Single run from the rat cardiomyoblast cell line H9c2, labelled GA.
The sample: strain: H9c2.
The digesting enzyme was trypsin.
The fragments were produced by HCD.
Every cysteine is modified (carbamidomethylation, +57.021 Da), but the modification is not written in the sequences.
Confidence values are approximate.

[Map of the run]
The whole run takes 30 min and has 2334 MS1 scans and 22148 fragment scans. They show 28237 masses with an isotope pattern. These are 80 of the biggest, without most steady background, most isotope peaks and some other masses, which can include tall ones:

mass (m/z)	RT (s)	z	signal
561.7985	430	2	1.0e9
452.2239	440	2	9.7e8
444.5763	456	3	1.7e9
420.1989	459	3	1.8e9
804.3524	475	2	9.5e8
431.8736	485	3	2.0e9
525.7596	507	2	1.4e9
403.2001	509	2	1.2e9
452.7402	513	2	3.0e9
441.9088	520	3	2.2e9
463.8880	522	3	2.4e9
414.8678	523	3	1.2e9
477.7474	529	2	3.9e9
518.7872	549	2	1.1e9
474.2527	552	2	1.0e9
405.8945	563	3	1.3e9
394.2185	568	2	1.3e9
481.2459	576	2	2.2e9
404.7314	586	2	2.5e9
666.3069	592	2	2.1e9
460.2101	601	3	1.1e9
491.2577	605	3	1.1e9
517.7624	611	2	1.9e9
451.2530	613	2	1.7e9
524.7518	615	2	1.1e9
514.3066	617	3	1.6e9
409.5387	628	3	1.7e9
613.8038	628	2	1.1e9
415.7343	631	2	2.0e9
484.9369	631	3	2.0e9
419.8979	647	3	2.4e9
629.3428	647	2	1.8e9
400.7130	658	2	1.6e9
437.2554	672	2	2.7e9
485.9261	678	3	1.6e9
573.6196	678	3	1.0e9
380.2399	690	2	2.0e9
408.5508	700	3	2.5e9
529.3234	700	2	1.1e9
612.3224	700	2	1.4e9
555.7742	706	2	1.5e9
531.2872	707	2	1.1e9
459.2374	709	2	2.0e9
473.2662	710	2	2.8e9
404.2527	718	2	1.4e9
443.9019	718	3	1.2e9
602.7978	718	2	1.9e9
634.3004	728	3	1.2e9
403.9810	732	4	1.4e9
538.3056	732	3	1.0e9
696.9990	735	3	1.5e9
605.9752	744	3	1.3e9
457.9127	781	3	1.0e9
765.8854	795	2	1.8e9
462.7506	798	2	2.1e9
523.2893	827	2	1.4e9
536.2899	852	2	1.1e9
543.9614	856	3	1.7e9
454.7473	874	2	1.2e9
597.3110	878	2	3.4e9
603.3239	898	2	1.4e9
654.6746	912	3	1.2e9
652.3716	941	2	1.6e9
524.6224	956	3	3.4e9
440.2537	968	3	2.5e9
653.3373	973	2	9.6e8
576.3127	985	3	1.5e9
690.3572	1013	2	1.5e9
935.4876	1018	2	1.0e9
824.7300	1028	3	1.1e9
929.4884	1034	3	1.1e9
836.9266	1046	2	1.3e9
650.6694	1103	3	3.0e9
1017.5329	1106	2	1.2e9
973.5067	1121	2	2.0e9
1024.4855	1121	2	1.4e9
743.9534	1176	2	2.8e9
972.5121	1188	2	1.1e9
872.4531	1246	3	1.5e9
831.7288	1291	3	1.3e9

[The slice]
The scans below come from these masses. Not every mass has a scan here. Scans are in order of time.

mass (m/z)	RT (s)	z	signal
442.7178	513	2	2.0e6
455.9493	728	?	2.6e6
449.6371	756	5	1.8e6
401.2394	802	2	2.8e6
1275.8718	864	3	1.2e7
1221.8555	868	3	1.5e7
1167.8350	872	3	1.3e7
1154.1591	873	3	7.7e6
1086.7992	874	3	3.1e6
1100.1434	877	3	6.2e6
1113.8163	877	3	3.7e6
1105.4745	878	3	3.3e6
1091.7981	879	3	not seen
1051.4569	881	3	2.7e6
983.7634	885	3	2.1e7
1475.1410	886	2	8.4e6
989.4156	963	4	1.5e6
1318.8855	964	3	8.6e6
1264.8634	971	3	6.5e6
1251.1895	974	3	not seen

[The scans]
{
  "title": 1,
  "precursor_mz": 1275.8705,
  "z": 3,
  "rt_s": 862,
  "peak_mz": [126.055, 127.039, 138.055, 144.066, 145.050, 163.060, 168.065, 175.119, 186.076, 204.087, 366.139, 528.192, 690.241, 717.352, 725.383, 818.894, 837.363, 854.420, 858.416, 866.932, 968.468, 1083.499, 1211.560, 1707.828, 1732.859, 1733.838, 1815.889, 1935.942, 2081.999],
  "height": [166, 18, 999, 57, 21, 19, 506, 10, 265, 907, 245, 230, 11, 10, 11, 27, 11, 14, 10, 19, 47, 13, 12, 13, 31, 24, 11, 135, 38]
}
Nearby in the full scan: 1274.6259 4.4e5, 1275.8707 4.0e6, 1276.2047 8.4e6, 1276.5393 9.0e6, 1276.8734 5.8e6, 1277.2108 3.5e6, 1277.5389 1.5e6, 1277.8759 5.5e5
Top candidate: LDAPTNLQFVN[+2092.7452]ETDR - fairly high
Fragment ions:
138.055: HexNAc fragment
144.066: HexNAc fragment
168.065: HexNAc-2H2O
175.119: y1
186.076: HexNAc-H2O
204.087: HexNAc
366.139: HexHexNAc
528.192: Hex2HexNAc
717.352: y12 2+
725.383: b7
866.932: Y0 2+
968.468: Y1 2+
1732.859: Y0
1935.942: Y1
2081.999: Y1+Fuc

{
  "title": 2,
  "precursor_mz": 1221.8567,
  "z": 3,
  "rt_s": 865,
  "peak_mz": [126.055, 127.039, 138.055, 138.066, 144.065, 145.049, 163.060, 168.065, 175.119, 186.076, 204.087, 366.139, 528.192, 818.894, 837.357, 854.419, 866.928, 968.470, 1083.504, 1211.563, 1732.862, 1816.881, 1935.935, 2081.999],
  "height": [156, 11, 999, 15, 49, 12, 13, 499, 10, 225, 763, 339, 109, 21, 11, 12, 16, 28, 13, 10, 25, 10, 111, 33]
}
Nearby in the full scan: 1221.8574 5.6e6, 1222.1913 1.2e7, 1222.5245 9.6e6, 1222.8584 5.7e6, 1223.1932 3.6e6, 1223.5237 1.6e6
Top candidate: unknown

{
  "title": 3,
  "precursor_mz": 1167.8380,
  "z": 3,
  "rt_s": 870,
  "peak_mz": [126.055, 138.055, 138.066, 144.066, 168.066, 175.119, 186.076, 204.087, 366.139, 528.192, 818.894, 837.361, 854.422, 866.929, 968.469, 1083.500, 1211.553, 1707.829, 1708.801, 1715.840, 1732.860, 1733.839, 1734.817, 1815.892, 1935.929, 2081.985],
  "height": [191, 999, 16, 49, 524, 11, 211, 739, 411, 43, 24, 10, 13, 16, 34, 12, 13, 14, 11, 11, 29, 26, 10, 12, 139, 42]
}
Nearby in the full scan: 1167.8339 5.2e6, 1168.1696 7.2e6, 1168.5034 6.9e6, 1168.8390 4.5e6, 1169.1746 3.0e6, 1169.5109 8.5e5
Top candidate: unknown

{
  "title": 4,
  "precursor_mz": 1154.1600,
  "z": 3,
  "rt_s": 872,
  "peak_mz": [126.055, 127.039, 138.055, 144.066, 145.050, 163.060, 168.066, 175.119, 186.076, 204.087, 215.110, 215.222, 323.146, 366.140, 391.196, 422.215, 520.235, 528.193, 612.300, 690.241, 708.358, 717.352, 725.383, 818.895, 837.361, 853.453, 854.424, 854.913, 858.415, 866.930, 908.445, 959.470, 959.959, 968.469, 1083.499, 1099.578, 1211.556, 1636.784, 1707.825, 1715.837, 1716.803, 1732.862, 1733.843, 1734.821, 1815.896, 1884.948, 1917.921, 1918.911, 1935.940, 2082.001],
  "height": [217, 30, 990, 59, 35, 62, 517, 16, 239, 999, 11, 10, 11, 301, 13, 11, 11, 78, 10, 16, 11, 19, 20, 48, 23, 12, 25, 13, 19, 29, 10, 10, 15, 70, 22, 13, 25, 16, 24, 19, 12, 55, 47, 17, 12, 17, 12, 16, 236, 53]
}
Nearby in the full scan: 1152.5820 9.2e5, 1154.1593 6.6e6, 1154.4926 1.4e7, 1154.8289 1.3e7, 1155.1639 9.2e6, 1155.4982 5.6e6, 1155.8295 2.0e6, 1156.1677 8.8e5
Top candidate: LDAPTNLQFVN[+1727.6130]ETDR - fairly high
Fragment ions:
138.055: HexNAc fragment
144.066: HexNAc fragment
168.066: HexNAc-2H2O
175.119: y1
186.076: HexNAc-H2O
204.087: HexNAc
366.140: HexHexNAc
391.196: y3
520.235: y4
528.193: Hex2HexNAc
612.300: b6
708.358: b7-NH3
717.352: y12 2+
725.383: b7
853.453: b8
866.930: Y0 2+
968.469: Y1 2+
1099.578: b10
1732.862: Y0
1935.940: Y1
2082.001: Y1+Fuc

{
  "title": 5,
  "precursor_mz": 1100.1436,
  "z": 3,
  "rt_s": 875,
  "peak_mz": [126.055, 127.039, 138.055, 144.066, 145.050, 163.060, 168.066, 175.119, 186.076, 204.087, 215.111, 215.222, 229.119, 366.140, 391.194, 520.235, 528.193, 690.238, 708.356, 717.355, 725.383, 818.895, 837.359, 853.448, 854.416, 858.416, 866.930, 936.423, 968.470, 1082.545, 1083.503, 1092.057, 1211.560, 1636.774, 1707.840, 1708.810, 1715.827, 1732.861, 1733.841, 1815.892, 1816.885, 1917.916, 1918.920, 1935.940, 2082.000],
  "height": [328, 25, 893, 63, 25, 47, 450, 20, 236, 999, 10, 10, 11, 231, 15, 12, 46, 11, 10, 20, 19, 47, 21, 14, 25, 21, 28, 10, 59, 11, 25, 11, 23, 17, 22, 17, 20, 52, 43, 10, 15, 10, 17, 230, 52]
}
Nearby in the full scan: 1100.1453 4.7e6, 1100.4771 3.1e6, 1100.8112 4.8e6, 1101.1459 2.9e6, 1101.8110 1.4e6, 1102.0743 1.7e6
Top candidate: LDAPTNLQFVN[+1565.5601]ETDR - fairly high
Fragment ions:
138.055: HexNAc fragment
144.066: HexNAc fragment
168.066: HexNAc-2H2O
175.119: y1
186.076: HexNAc-H2O
204.087: HexNAc
229.119: b2
366.140: HexHexNAc
391.194: y3
520.235: y4
528.193: Hex2HexNAc
708.356: b7-NH3
717.355: y12 2+
725.383: b7
853.448: b8
866.930: Y0 2+
968.470: Y1 2+
1082.545: b10-NH3
1732.861: Y0
1935.940: Y1
2082.000: Y1+Fuc

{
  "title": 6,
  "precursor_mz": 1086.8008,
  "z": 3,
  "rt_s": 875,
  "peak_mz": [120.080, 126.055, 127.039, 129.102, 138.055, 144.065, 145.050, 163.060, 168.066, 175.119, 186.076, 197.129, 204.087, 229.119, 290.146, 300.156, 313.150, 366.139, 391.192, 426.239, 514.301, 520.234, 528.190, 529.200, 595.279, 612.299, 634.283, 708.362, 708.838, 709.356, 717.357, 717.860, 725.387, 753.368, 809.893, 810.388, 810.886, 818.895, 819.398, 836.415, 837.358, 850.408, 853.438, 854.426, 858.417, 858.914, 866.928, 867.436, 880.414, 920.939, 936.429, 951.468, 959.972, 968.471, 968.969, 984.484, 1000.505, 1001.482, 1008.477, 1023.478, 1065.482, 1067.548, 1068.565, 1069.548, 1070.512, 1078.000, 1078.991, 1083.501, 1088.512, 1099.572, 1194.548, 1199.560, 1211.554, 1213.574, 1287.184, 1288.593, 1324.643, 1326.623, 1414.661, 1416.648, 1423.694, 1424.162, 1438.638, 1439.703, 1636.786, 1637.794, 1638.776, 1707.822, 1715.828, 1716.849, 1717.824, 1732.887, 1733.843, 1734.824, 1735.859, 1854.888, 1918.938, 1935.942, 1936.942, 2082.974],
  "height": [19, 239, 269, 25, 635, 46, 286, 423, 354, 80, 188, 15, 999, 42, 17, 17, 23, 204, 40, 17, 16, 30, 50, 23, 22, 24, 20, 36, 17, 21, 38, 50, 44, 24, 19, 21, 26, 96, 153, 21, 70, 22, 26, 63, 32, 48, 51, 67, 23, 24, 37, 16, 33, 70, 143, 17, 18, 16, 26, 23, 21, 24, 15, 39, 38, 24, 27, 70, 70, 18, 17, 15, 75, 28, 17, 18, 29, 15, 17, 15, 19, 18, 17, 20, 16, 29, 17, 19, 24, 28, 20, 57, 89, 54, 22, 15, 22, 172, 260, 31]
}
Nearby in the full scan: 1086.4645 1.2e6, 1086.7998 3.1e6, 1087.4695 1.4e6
Top candidate: LDAPTNLQFVNETDR, glycosylated (about 1525 Da of glycan, composition uncertain), taking the precursor as the M+1 isotope peak - fairly high
Fragment ions:
120.080: imm(F)
138.055: HexNAc fragment
144.065: HexNAc fragment
168.066: HexNAc-2H2O
175.119: y1
186.076: HexNAc-H2O
204.087: HexNAc
229.119: b2
290.146: y2
300.156: b3
313.150: internal-PTN
366.139: HexHexNAc
391.192: y3
520.234: y4
528.190: Hex2HexNAc
595.279: b6-NH3
612.299: b6
634.283: y5
708.362: b7-NH3
708.838: y12-NH3 2+
717.357: y12 2+
717.860: y12 2+ isotope
725.387: b7
810.388: y14 2+
810.886: y14 2+ isotope
836.415: b8-NH3
853.438: b8
866.928: Y0 2+
867.436: Y0 2+ isotope
880.414: y7
968.471: Y1 2+
968.969: Y1 2+ isotope
1000.505: b9
1008.477: y8
1099.572: b10
1324.643: b12-H2O
1935.942: Y1
1936.942: Y1 isotope

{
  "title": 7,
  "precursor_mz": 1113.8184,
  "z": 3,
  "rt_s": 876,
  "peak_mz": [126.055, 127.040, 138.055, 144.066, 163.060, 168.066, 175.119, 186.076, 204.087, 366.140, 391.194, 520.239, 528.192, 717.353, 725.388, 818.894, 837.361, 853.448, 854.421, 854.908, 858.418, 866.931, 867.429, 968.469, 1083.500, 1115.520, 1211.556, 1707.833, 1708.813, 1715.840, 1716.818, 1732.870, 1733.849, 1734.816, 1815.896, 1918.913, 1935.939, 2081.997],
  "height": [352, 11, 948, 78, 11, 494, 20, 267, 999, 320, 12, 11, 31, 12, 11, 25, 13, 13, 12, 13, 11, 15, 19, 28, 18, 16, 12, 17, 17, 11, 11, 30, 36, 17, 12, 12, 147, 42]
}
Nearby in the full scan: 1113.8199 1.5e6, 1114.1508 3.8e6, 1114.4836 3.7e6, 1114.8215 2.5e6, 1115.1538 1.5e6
Top candidate: LDAPTNLQFVN[+1606.5867]ETDR - fairly high
Fragment ions:
138.055: HexNAc fragment
144.066: HexNAc fragment
168.066: HexNAc-2H2O
175.119: y1
186.076: HexNAc-H2O
204.087: HexNAc
366.140: HexHexNAc
391.194: y3
520.239: y4
528.192: Hex2HexNAc
717.353: y12 2+
725.388: b7
853.448: b8
866.931: Y0 2+
867.429: Y0 2+ isotope
968.469: Y1 2+
1732.870: Y0
1935.939: Y1
2081.997: Y1+Fuc

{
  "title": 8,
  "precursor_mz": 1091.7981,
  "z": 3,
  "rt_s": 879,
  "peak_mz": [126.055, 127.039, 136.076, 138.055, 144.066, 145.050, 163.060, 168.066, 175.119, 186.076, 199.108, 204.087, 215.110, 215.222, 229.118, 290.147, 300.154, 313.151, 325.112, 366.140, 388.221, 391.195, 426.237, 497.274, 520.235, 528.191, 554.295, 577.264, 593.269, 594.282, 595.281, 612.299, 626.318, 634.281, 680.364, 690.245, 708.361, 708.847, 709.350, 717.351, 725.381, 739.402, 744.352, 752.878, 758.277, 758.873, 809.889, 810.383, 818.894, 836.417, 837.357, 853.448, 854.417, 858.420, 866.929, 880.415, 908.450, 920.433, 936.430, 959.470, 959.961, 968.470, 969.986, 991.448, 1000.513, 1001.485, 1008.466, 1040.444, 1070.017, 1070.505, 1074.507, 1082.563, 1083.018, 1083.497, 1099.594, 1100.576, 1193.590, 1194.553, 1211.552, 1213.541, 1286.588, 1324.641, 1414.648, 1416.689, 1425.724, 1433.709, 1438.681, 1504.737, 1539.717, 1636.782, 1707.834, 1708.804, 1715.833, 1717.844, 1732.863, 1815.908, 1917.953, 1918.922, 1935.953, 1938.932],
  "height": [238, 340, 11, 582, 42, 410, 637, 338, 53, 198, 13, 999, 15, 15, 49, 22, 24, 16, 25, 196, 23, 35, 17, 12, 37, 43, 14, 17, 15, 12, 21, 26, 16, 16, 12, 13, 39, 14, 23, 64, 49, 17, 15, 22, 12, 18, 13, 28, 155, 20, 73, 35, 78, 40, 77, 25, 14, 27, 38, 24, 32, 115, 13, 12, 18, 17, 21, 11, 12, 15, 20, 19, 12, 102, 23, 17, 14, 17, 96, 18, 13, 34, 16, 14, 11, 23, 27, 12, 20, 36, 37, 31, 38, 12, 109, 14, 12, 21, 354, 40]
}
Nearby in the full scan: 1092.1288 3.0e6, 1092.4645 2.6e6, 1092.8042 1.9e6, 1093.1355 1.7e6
Top candidate: LDAPTNLQFVN[+1540.5285]ETDR - fairly high
Fragment ions:
138.055: HexNAc fragment
144.066: HexNAc fragment
168.066: HexNAc-2H2O
175.119: y1
186.076: HexNAc-H2O
199.108: internal-PT
204.087: HexNAc
229.118: b2
290.147: y2
300.154: b3
313.151: internal-PTN
366.140: HexHexNAc
391.195: y3
426.237: internal-PTNL
520.235: y4
528.191: Hex2HexNAc
554.295: internal-PTNLQ
594.282: b6-H2O
595.281: b6-NH3
612.299: b6
634.281: y5
708.361: b7-NH3
708.847: y12-NH3 2+
709.350: y12-NH3 2+ isotope
717.351: y12 2+
725.381: b7
744.352: y13-NH3 2+
752.878: y13 2+
810.383: y14 2+
836.417: b8-NH3
853.448: b8
866.929: Y0 2+
880.415: y7
968.470: Y1 2+
991.448: y8-NH3
1000.513: b9
1008.466: y8
1070.017: Y2 2+
1082.563: b10-NH3
1099.594: b10
1324.641: b12-H2O
1416.689: y12-NH3
1425.724: b13-H2O
1433.709: y12
1504.737: y13
1732.863: Y0
1935.953: Y1

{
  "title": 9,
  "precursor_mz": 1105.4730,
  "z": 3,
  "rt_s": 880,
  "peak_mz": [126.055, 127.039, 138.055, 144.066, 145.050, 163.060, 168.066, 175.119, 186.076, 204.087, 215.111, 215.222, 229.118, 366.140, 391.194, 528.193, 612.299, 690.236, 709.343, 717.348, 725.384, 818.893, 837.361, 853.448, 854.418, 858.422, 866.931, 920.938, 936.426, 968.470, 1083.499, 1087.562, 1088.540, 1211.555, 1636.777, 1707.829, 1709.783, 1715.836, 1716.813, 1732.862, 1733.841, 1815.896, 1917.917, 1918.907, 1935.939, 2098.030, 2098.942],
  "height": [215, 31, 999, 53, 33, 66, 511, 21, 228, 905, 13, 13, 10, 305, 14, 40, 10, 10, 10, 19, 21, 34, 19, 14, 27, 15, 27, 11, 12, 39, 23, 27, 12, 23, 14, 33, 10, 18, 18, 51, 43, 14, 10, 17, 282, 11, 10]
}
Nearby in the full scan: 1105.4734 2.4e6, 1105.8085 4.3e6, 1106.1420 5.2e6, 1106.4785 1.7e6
Top candidate: LDAPTNLQFVN[+1581.5551]ETDR - fairly high
Fragment ions:
138.055: HexNAc fragment
144.066: HexNAc fragment
168.066: HexNAc-2H2O
175.119: y1
186.076: HexNAc-H2O
204.087: HexNAc
229.118: b2
366.140: HexHexNAc
391.194: y3
528.193: Hex2HexNAc
612.299: b6
717.348: y12 2+
725.384: b7
853.448: b8
866.931: Y0 2+
968.470: Y1 2+
1732.862: Y0
1935.939: Y1

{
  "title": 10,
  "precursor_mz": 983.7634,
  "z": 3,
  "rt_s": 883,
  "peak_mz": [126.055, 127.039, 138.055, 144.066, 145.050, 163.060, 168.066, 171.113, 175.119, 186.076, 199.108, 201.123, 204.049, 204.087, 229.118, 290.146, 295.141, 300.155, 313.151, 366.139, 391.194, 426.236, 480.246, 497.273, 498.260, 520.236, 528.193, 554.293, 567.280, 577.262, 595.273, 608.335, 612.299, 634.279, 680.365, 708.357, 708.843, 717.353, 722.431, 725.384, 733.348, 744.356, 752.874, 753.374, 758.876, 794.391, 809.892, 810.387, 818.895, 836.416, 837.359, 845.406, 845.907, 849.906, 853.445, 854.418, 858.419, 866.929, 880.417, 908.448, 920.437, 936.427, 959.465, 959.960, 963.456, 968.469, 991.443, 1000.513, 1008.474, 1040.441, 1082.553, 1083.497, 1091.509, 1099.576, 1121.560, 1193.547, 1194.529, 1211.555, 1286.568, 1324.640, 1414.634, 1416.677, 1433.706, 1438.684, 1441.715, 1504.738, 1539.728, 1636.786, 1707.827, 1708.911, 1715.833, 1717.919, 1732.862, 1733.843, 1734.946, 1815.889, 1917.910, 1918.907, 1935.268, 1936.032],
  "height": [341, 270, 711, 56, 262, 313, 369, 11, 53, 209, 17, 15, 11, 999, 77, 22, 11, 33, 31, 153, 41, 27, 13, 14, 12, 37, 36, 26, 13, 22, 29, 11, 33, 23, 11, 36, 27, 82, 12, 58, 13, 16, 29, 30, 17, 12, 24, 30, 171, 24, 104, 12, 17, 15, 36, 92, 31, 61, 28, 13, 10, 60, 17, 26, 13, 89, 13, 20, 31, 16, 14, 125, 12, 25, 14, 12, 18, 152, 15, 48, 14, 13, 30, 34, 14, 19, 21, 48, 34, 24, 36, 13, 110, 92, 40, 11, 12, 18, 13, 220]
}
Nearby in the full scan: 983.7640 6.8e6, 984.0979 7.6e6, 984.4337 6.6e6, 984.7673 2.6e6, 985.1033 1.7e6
Top candidate: LDAPTNLQFVN[+1216.4229]ETDR - fairly high
Fragment ions:
138.055: HexNAc fragment
144.066: HexNAc fragment
168.066: HexNAc-2H2O
171.113: internal-PT-CO
175.119: y1
186.076: HexNAc-H2O
199.108: internal-PT
201.123: a2
204.087: HexNAc
229.118: b2
290.146: y2
295.141: internal-PTN-H2O
300.155: b3
313.151: internal-PTN
366.139: HexHexNAc
391.194: y3
426.236: internal-PTNL
480.246: b5-H2O
498.260: b5
520.236: y4
528.193: Hex2HexNAc
554.293: internal-PTNLQ
595.273: b6-NH3
612.299: b6
634.279: y5
708.357: b7-NH3
708.843: y12-NH3 2+
717.353: y12 2+
725.384: b7
733.348: y6
744.356: y13-NH3 2+
752.874: y13 2+
753.374: y13 2+ isotope
810.387: y14 2+
836.416: b8-NH3
853.445: b8
866.929: Y0 2+
880.417: y7
968.469: Y1 2+
991.443: y8-NH3
1000.513: b9
1008.474: y8
1082.553: b10-NH3
1099.576: b10
1121.560: y9
1416.677: y12-NH3
1433.706: y12
1504.738: y13
1732.862: Y0

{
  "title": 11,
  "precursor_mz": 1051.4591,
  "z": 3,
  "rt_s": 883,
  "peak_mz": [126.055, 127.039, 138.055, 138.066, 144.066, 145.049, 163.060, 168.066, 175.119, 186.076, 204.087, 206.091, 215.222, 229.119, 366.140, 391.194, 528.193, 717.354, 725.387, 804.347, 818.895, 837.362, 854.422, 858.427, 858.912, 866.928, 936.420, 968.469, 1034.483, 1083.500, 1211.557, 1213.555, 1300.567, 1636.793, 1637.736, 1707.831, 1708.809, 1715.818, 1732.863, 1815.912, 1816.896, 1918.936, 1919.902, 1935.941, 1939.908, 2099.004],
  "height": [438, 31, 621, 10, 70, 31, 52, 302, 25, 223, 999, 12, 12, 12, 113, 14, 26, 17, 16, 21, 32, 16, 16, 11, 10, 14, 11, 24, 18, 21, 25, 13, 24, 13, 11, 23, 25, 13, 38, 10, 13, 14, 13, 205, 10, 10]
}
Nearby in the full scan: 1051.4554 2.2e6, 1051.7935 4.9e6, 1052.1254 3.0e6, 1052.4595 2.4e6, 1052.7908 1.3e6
Top candidate: LDAPTNLQFVN[+1419.5022]ETDR - fairly high
Fragment ions:
138.055: HexNAc fragment
144.066: HexNAc fragment
168.066: HexNAc-2H2O
175.119: y1
186.076: HexNAc-H2O
204.087: HexNAc
229.119: b2
366.140: HexHexNAc
391.194: y3
528.193: Hex2HexNAc
717.354: y12 2+
725.387: b7
866.928: Y0 2+
968.469: Y1 2+
1732.863: Y0
1935.941: Y1

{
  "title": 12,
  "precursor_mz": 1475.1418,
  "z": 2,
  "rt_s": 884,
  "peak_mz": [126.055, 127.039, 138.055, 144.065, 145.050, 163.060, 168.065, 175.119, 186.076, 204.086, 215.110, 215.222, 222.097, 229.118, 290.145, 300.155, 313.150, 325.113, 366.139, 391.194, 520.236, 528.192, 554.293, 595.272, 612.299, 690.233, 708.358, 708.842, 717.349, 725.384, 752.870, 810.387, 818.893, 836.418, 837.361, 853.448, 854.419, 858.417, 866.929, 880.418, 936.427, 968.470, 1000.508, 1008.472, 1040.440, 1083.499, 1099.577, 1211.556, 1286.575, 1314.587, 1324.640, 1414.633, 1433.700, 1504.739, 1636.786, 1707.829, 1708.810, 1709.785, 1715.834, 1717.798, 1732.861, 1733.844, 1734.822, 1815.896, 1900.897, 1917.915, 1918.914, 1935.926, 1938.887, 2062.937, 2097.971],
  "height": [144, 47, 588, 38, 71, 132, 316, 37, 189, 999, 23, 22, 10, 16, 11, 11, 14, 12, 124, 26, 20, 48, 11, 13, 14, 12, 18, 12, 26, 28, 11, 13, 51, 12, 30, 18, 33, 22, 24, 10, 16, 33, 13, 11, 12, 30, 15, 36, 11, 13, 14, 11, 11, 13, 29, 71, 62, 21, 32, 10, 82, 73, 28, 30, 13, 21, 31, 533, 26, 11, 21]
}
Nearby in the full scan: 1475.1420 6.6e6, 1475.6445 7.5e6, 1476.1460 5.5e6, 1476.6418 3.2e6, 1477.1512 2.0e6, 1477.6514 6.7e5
Top candidate: LDAPTNLQFVN[+1216.4229]ETDR - fairly high
Fragment ions:
138.055: HexNAc fragment
144.065: HexNAc fragment
168.065: HexNAc-2H2O
175.119: y1
186.076: HexNAc-H2O
204.086: HexNAc
229.118: b2
290.145: y2
300.155: b3
313.150: internal-PTN
366.139: HexHexNAc
391.194: y3
520.236: y4
528.192: Hex2HexNAc
554.293: internal-PTNLQ
595.272: b6-NH3
612.299: b6
708.358: b7-NH3
708.842: y12-NH3 2+
717.349: y12 2+
725.384: b7
752.870: y13 2+
810.387: y14 2+
836.418: b8-NH3
853.448: b8
866.929: Y0 2+
880.418: y7
968.470: Y1 2+
1000.508: b9
1008.472: y8
1099.577: b10
1433.700: y12
1504.739: y13
1732.861: Y0
1935.926: Y1

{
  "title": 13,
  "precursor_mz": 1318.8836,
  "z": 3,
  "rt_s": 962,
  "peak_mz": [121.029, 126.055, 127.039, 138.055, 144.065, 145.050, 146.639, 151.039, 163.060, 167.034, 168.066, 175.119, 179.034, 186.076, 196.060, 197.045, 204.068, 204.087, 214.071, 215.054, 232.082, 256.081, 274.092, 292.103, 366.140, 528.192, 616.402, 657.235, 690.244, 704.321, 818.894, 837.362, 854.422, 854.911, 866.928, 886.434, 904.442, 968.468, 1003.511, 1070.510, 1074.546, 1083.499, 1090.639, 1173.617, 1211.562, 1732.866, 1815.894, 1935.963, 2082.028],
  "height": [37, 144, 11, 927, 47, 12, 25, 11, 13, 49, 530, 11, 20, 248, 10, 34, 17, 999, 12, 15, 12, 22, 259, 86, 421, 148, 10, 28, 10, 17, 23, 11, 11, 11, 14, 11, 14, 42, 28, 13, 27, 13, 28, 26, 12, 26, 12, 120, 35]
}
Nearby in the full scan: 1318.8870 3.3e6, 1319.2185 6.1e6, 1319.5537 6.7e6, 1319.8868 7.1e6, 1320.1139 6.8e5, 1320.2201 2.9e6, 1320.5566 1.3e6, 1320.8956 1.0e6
Top candidate: unknown

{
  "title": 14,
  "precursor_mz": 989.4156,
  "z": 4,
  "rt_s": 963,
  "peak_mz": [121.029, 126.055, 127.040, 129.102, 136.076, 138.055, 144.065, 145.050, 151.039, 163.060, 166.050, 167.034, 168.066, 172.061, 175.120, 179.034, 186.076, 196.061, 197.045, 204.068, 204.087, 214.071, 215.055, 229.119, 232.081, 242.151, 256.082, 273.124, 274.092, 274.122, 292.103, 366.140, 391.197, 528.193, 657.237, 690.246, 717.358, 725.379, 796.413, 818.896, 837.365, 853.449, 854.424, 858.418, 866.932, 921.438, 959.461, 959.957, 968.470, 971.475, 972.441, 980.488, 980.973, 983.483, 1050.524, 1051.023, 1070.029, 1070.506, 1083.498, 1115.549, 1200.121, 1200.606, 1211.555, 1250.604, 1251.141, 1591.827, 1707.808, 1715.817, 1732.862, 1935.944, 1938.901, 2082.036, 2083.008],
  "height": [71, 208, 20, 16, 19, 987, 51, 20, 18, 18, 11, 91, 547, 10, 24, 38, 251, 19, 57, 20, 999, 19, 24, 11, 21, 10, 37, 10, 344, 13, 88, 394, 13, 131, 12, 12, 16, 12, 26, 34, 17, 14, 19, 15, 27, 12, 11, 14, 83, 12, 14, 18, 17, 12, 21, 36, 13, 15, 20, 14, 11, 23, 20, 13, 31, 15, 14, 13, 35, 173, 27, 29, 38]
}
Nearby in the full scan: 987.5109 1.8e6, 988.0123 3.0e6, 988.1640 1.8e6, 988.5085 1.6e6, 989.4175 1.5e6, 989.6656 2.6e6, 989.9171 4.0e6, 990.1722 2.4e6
Top candidate: LDAPTNLQFVNETDR plus an N-glycan near 2222 Da; its composition is open - fairly high
Fragment ions:
138.055: HexNAc fragment
144.065: HexNAc fragment
168.066: HexNAc-2H2O
175.120: y1
186.076: HexNAc-H2O
204.087: HexNAc
229.119: b2
242.151: internal-LQ
273.124: y2-NH3
274.092: NeuAc-H2O
292.103: NeuAc
366.140: HexHexNAc
391.197: y3
528.193: Hex2HexNAc
657.237: HexHexNAcNeuAc
717.358: y12 2+
725.379: b7
853.449: b8
866.932: Y0 2+
968.470: Y1 2+
983.483: b9-NH3
1070.029: Y2 2+
1732.862: Y0
1935.944: Y1

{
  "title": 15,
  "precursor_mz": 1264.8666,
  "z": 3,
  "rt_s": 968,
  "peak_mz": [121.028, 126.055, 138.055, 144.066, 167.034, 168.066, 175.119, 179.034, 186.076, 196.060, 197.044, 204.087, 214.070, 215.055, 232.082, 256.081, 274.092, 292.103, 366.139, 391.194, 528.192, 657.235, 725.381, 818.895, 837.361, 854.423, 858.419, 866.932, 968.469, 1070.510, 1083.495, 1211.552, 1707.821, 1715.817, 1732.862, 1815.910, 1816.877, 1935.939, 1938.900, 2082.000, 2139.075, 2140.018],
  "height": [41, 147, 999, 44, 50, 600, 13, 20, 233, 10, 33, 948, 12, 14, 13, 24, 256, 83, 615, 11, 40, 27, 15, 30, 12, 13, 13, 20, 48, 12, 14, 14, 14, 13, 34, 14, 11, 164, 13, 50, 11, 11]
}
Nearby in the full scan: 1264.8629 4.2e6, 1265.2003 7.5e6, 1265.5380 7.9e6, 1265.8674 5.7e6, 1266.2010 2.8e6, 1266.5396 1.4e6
Top candidate: LDAPTNLQFVN[+2059.7349]ETDR - fairly high
Fragment ions:
138.055: HexNAc fragment
144.066: HexNAc fragment
168.066: HexNAc-2H2O
175.119: y1
186.076: HexNAc-H2O
204.087: HexNAc
274.092: NeuAc-H2O
292.103: NeuAc
366.139: HexHexNAc
391.194: y3
528.192: Hex2HexNAc
657.235: HexHexNAcNeuAc
725.381: b7
866.932: Y0 2+
968.469: Y1 2+
1732.862: Y0
1935.939: Y1
2082.000: Y1+Fuc

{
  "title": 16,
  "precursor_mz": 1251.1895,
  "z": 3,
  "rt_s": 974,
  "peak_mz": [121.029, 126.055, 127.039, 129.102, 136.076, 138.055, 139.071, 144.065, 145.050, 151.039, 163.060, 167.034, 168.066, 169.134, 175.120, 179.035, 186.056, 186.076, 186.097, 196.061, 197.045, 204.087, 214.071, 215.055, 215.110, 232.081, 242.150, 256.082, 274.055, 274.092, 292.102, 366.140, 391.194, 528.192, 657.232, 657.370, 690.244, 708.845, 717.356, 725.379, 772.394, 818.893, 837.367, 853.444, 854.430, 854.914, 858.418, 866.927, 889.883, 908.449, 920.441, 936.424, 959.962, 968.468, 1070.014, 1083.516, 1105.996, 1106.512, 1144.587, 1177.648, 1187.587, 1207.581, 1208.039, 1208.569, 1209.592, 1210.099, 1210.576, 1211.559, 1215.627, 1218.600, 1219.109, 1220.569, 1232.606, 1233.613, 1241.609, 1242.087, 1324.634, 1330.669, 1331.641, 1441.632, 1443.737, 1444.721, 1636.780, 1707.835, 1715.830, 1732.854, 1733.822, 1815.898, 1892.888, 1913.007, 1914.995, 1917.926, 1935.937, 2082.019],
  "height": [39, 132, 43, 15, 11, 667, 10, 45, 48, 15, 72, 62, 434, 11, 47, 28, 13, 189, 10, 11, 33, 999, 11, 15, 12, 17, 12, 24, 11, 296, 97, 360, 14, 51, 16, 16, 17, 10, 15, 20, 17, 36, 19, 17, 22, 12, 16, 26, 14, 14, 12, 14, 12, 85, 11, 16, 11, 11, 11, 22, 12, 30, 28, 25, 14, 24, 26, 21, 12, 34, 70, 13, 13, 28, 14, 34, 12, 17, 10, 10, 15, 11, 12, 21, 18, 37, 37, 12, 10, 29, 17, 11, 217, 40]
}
Top candidate: LDAPTNLQFVNETDR with an N-glycan of about 2019 Da, composition not settled - fairly high
Fragment ions:
138.055: HexNAc fragment
144.065: HexNAc fragment
168.066: HexNAc-2H2O
175.120: y1
186.076: HexNAc-H2O
204.087: HexNAc
242.150: internal-LQ
274.092: NeuAc-H2O
292.102: NeuAc
366.140: HexHexNAc
391.194: y3
528.192: Hex2HexNAc
657.232: HexHexNAcNeuAc
708.845: y12-NH3 2+
717.356: y12 2+
725.379: b7
853.444: b8
866.927: Y0 2+
968.468: Y1 2+
1070.014: Y2 2+
1732.854: Y0
1935.937: Y1
2082.019: Y1+Fuc

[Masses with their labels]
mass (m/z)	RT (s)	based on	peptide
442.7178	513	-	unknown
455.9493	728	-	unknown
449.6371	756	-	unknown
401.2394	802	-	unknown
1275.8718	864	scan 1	LDAPTNLQFVN[+2092.7452]ETDR
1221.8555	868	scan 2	unknown
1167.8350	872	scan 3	unknown
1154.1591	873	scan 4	LDAPTNLQFVN[+1727.6130]ETDR
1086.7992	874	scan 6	LDAPTNLQFVNETDR with an N-glycan of about 1525 Da, composition not settled, taking the precursor as the M+1 isotope peak
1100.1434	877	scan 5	LDAPTNLQFVN[+1565.5601]ETDR
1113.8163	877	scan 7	LDAPTNLQFVN[+1606.5867]ETDR
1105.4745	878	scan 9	LDAPTNLQFVN[+1581.5551]ETDR
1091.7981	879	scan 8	LDAPTNLQFVN[+1540.5285]ETDR
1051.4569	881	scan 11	LDAPTNLQFVN[+1419.5022]ETDR
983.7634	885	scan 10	LDAPTNLQFVN[+1216.4229]ETDR
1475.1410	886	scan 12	LDAPTNLQFVN[+1216.4229]ETDR
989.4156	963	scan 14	LDAPTNLQFVNETDR, glycosylated (about 2222 Da of glycan, composition uncertain)
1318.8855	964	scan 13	unknown
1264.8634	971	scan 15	LDAPTNLQFVN[+2059.7349]ETDR
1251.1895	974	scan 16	LDAPTNLQFVNETDR, glycosylated (about 2019 Da of glycan, composition uncertain)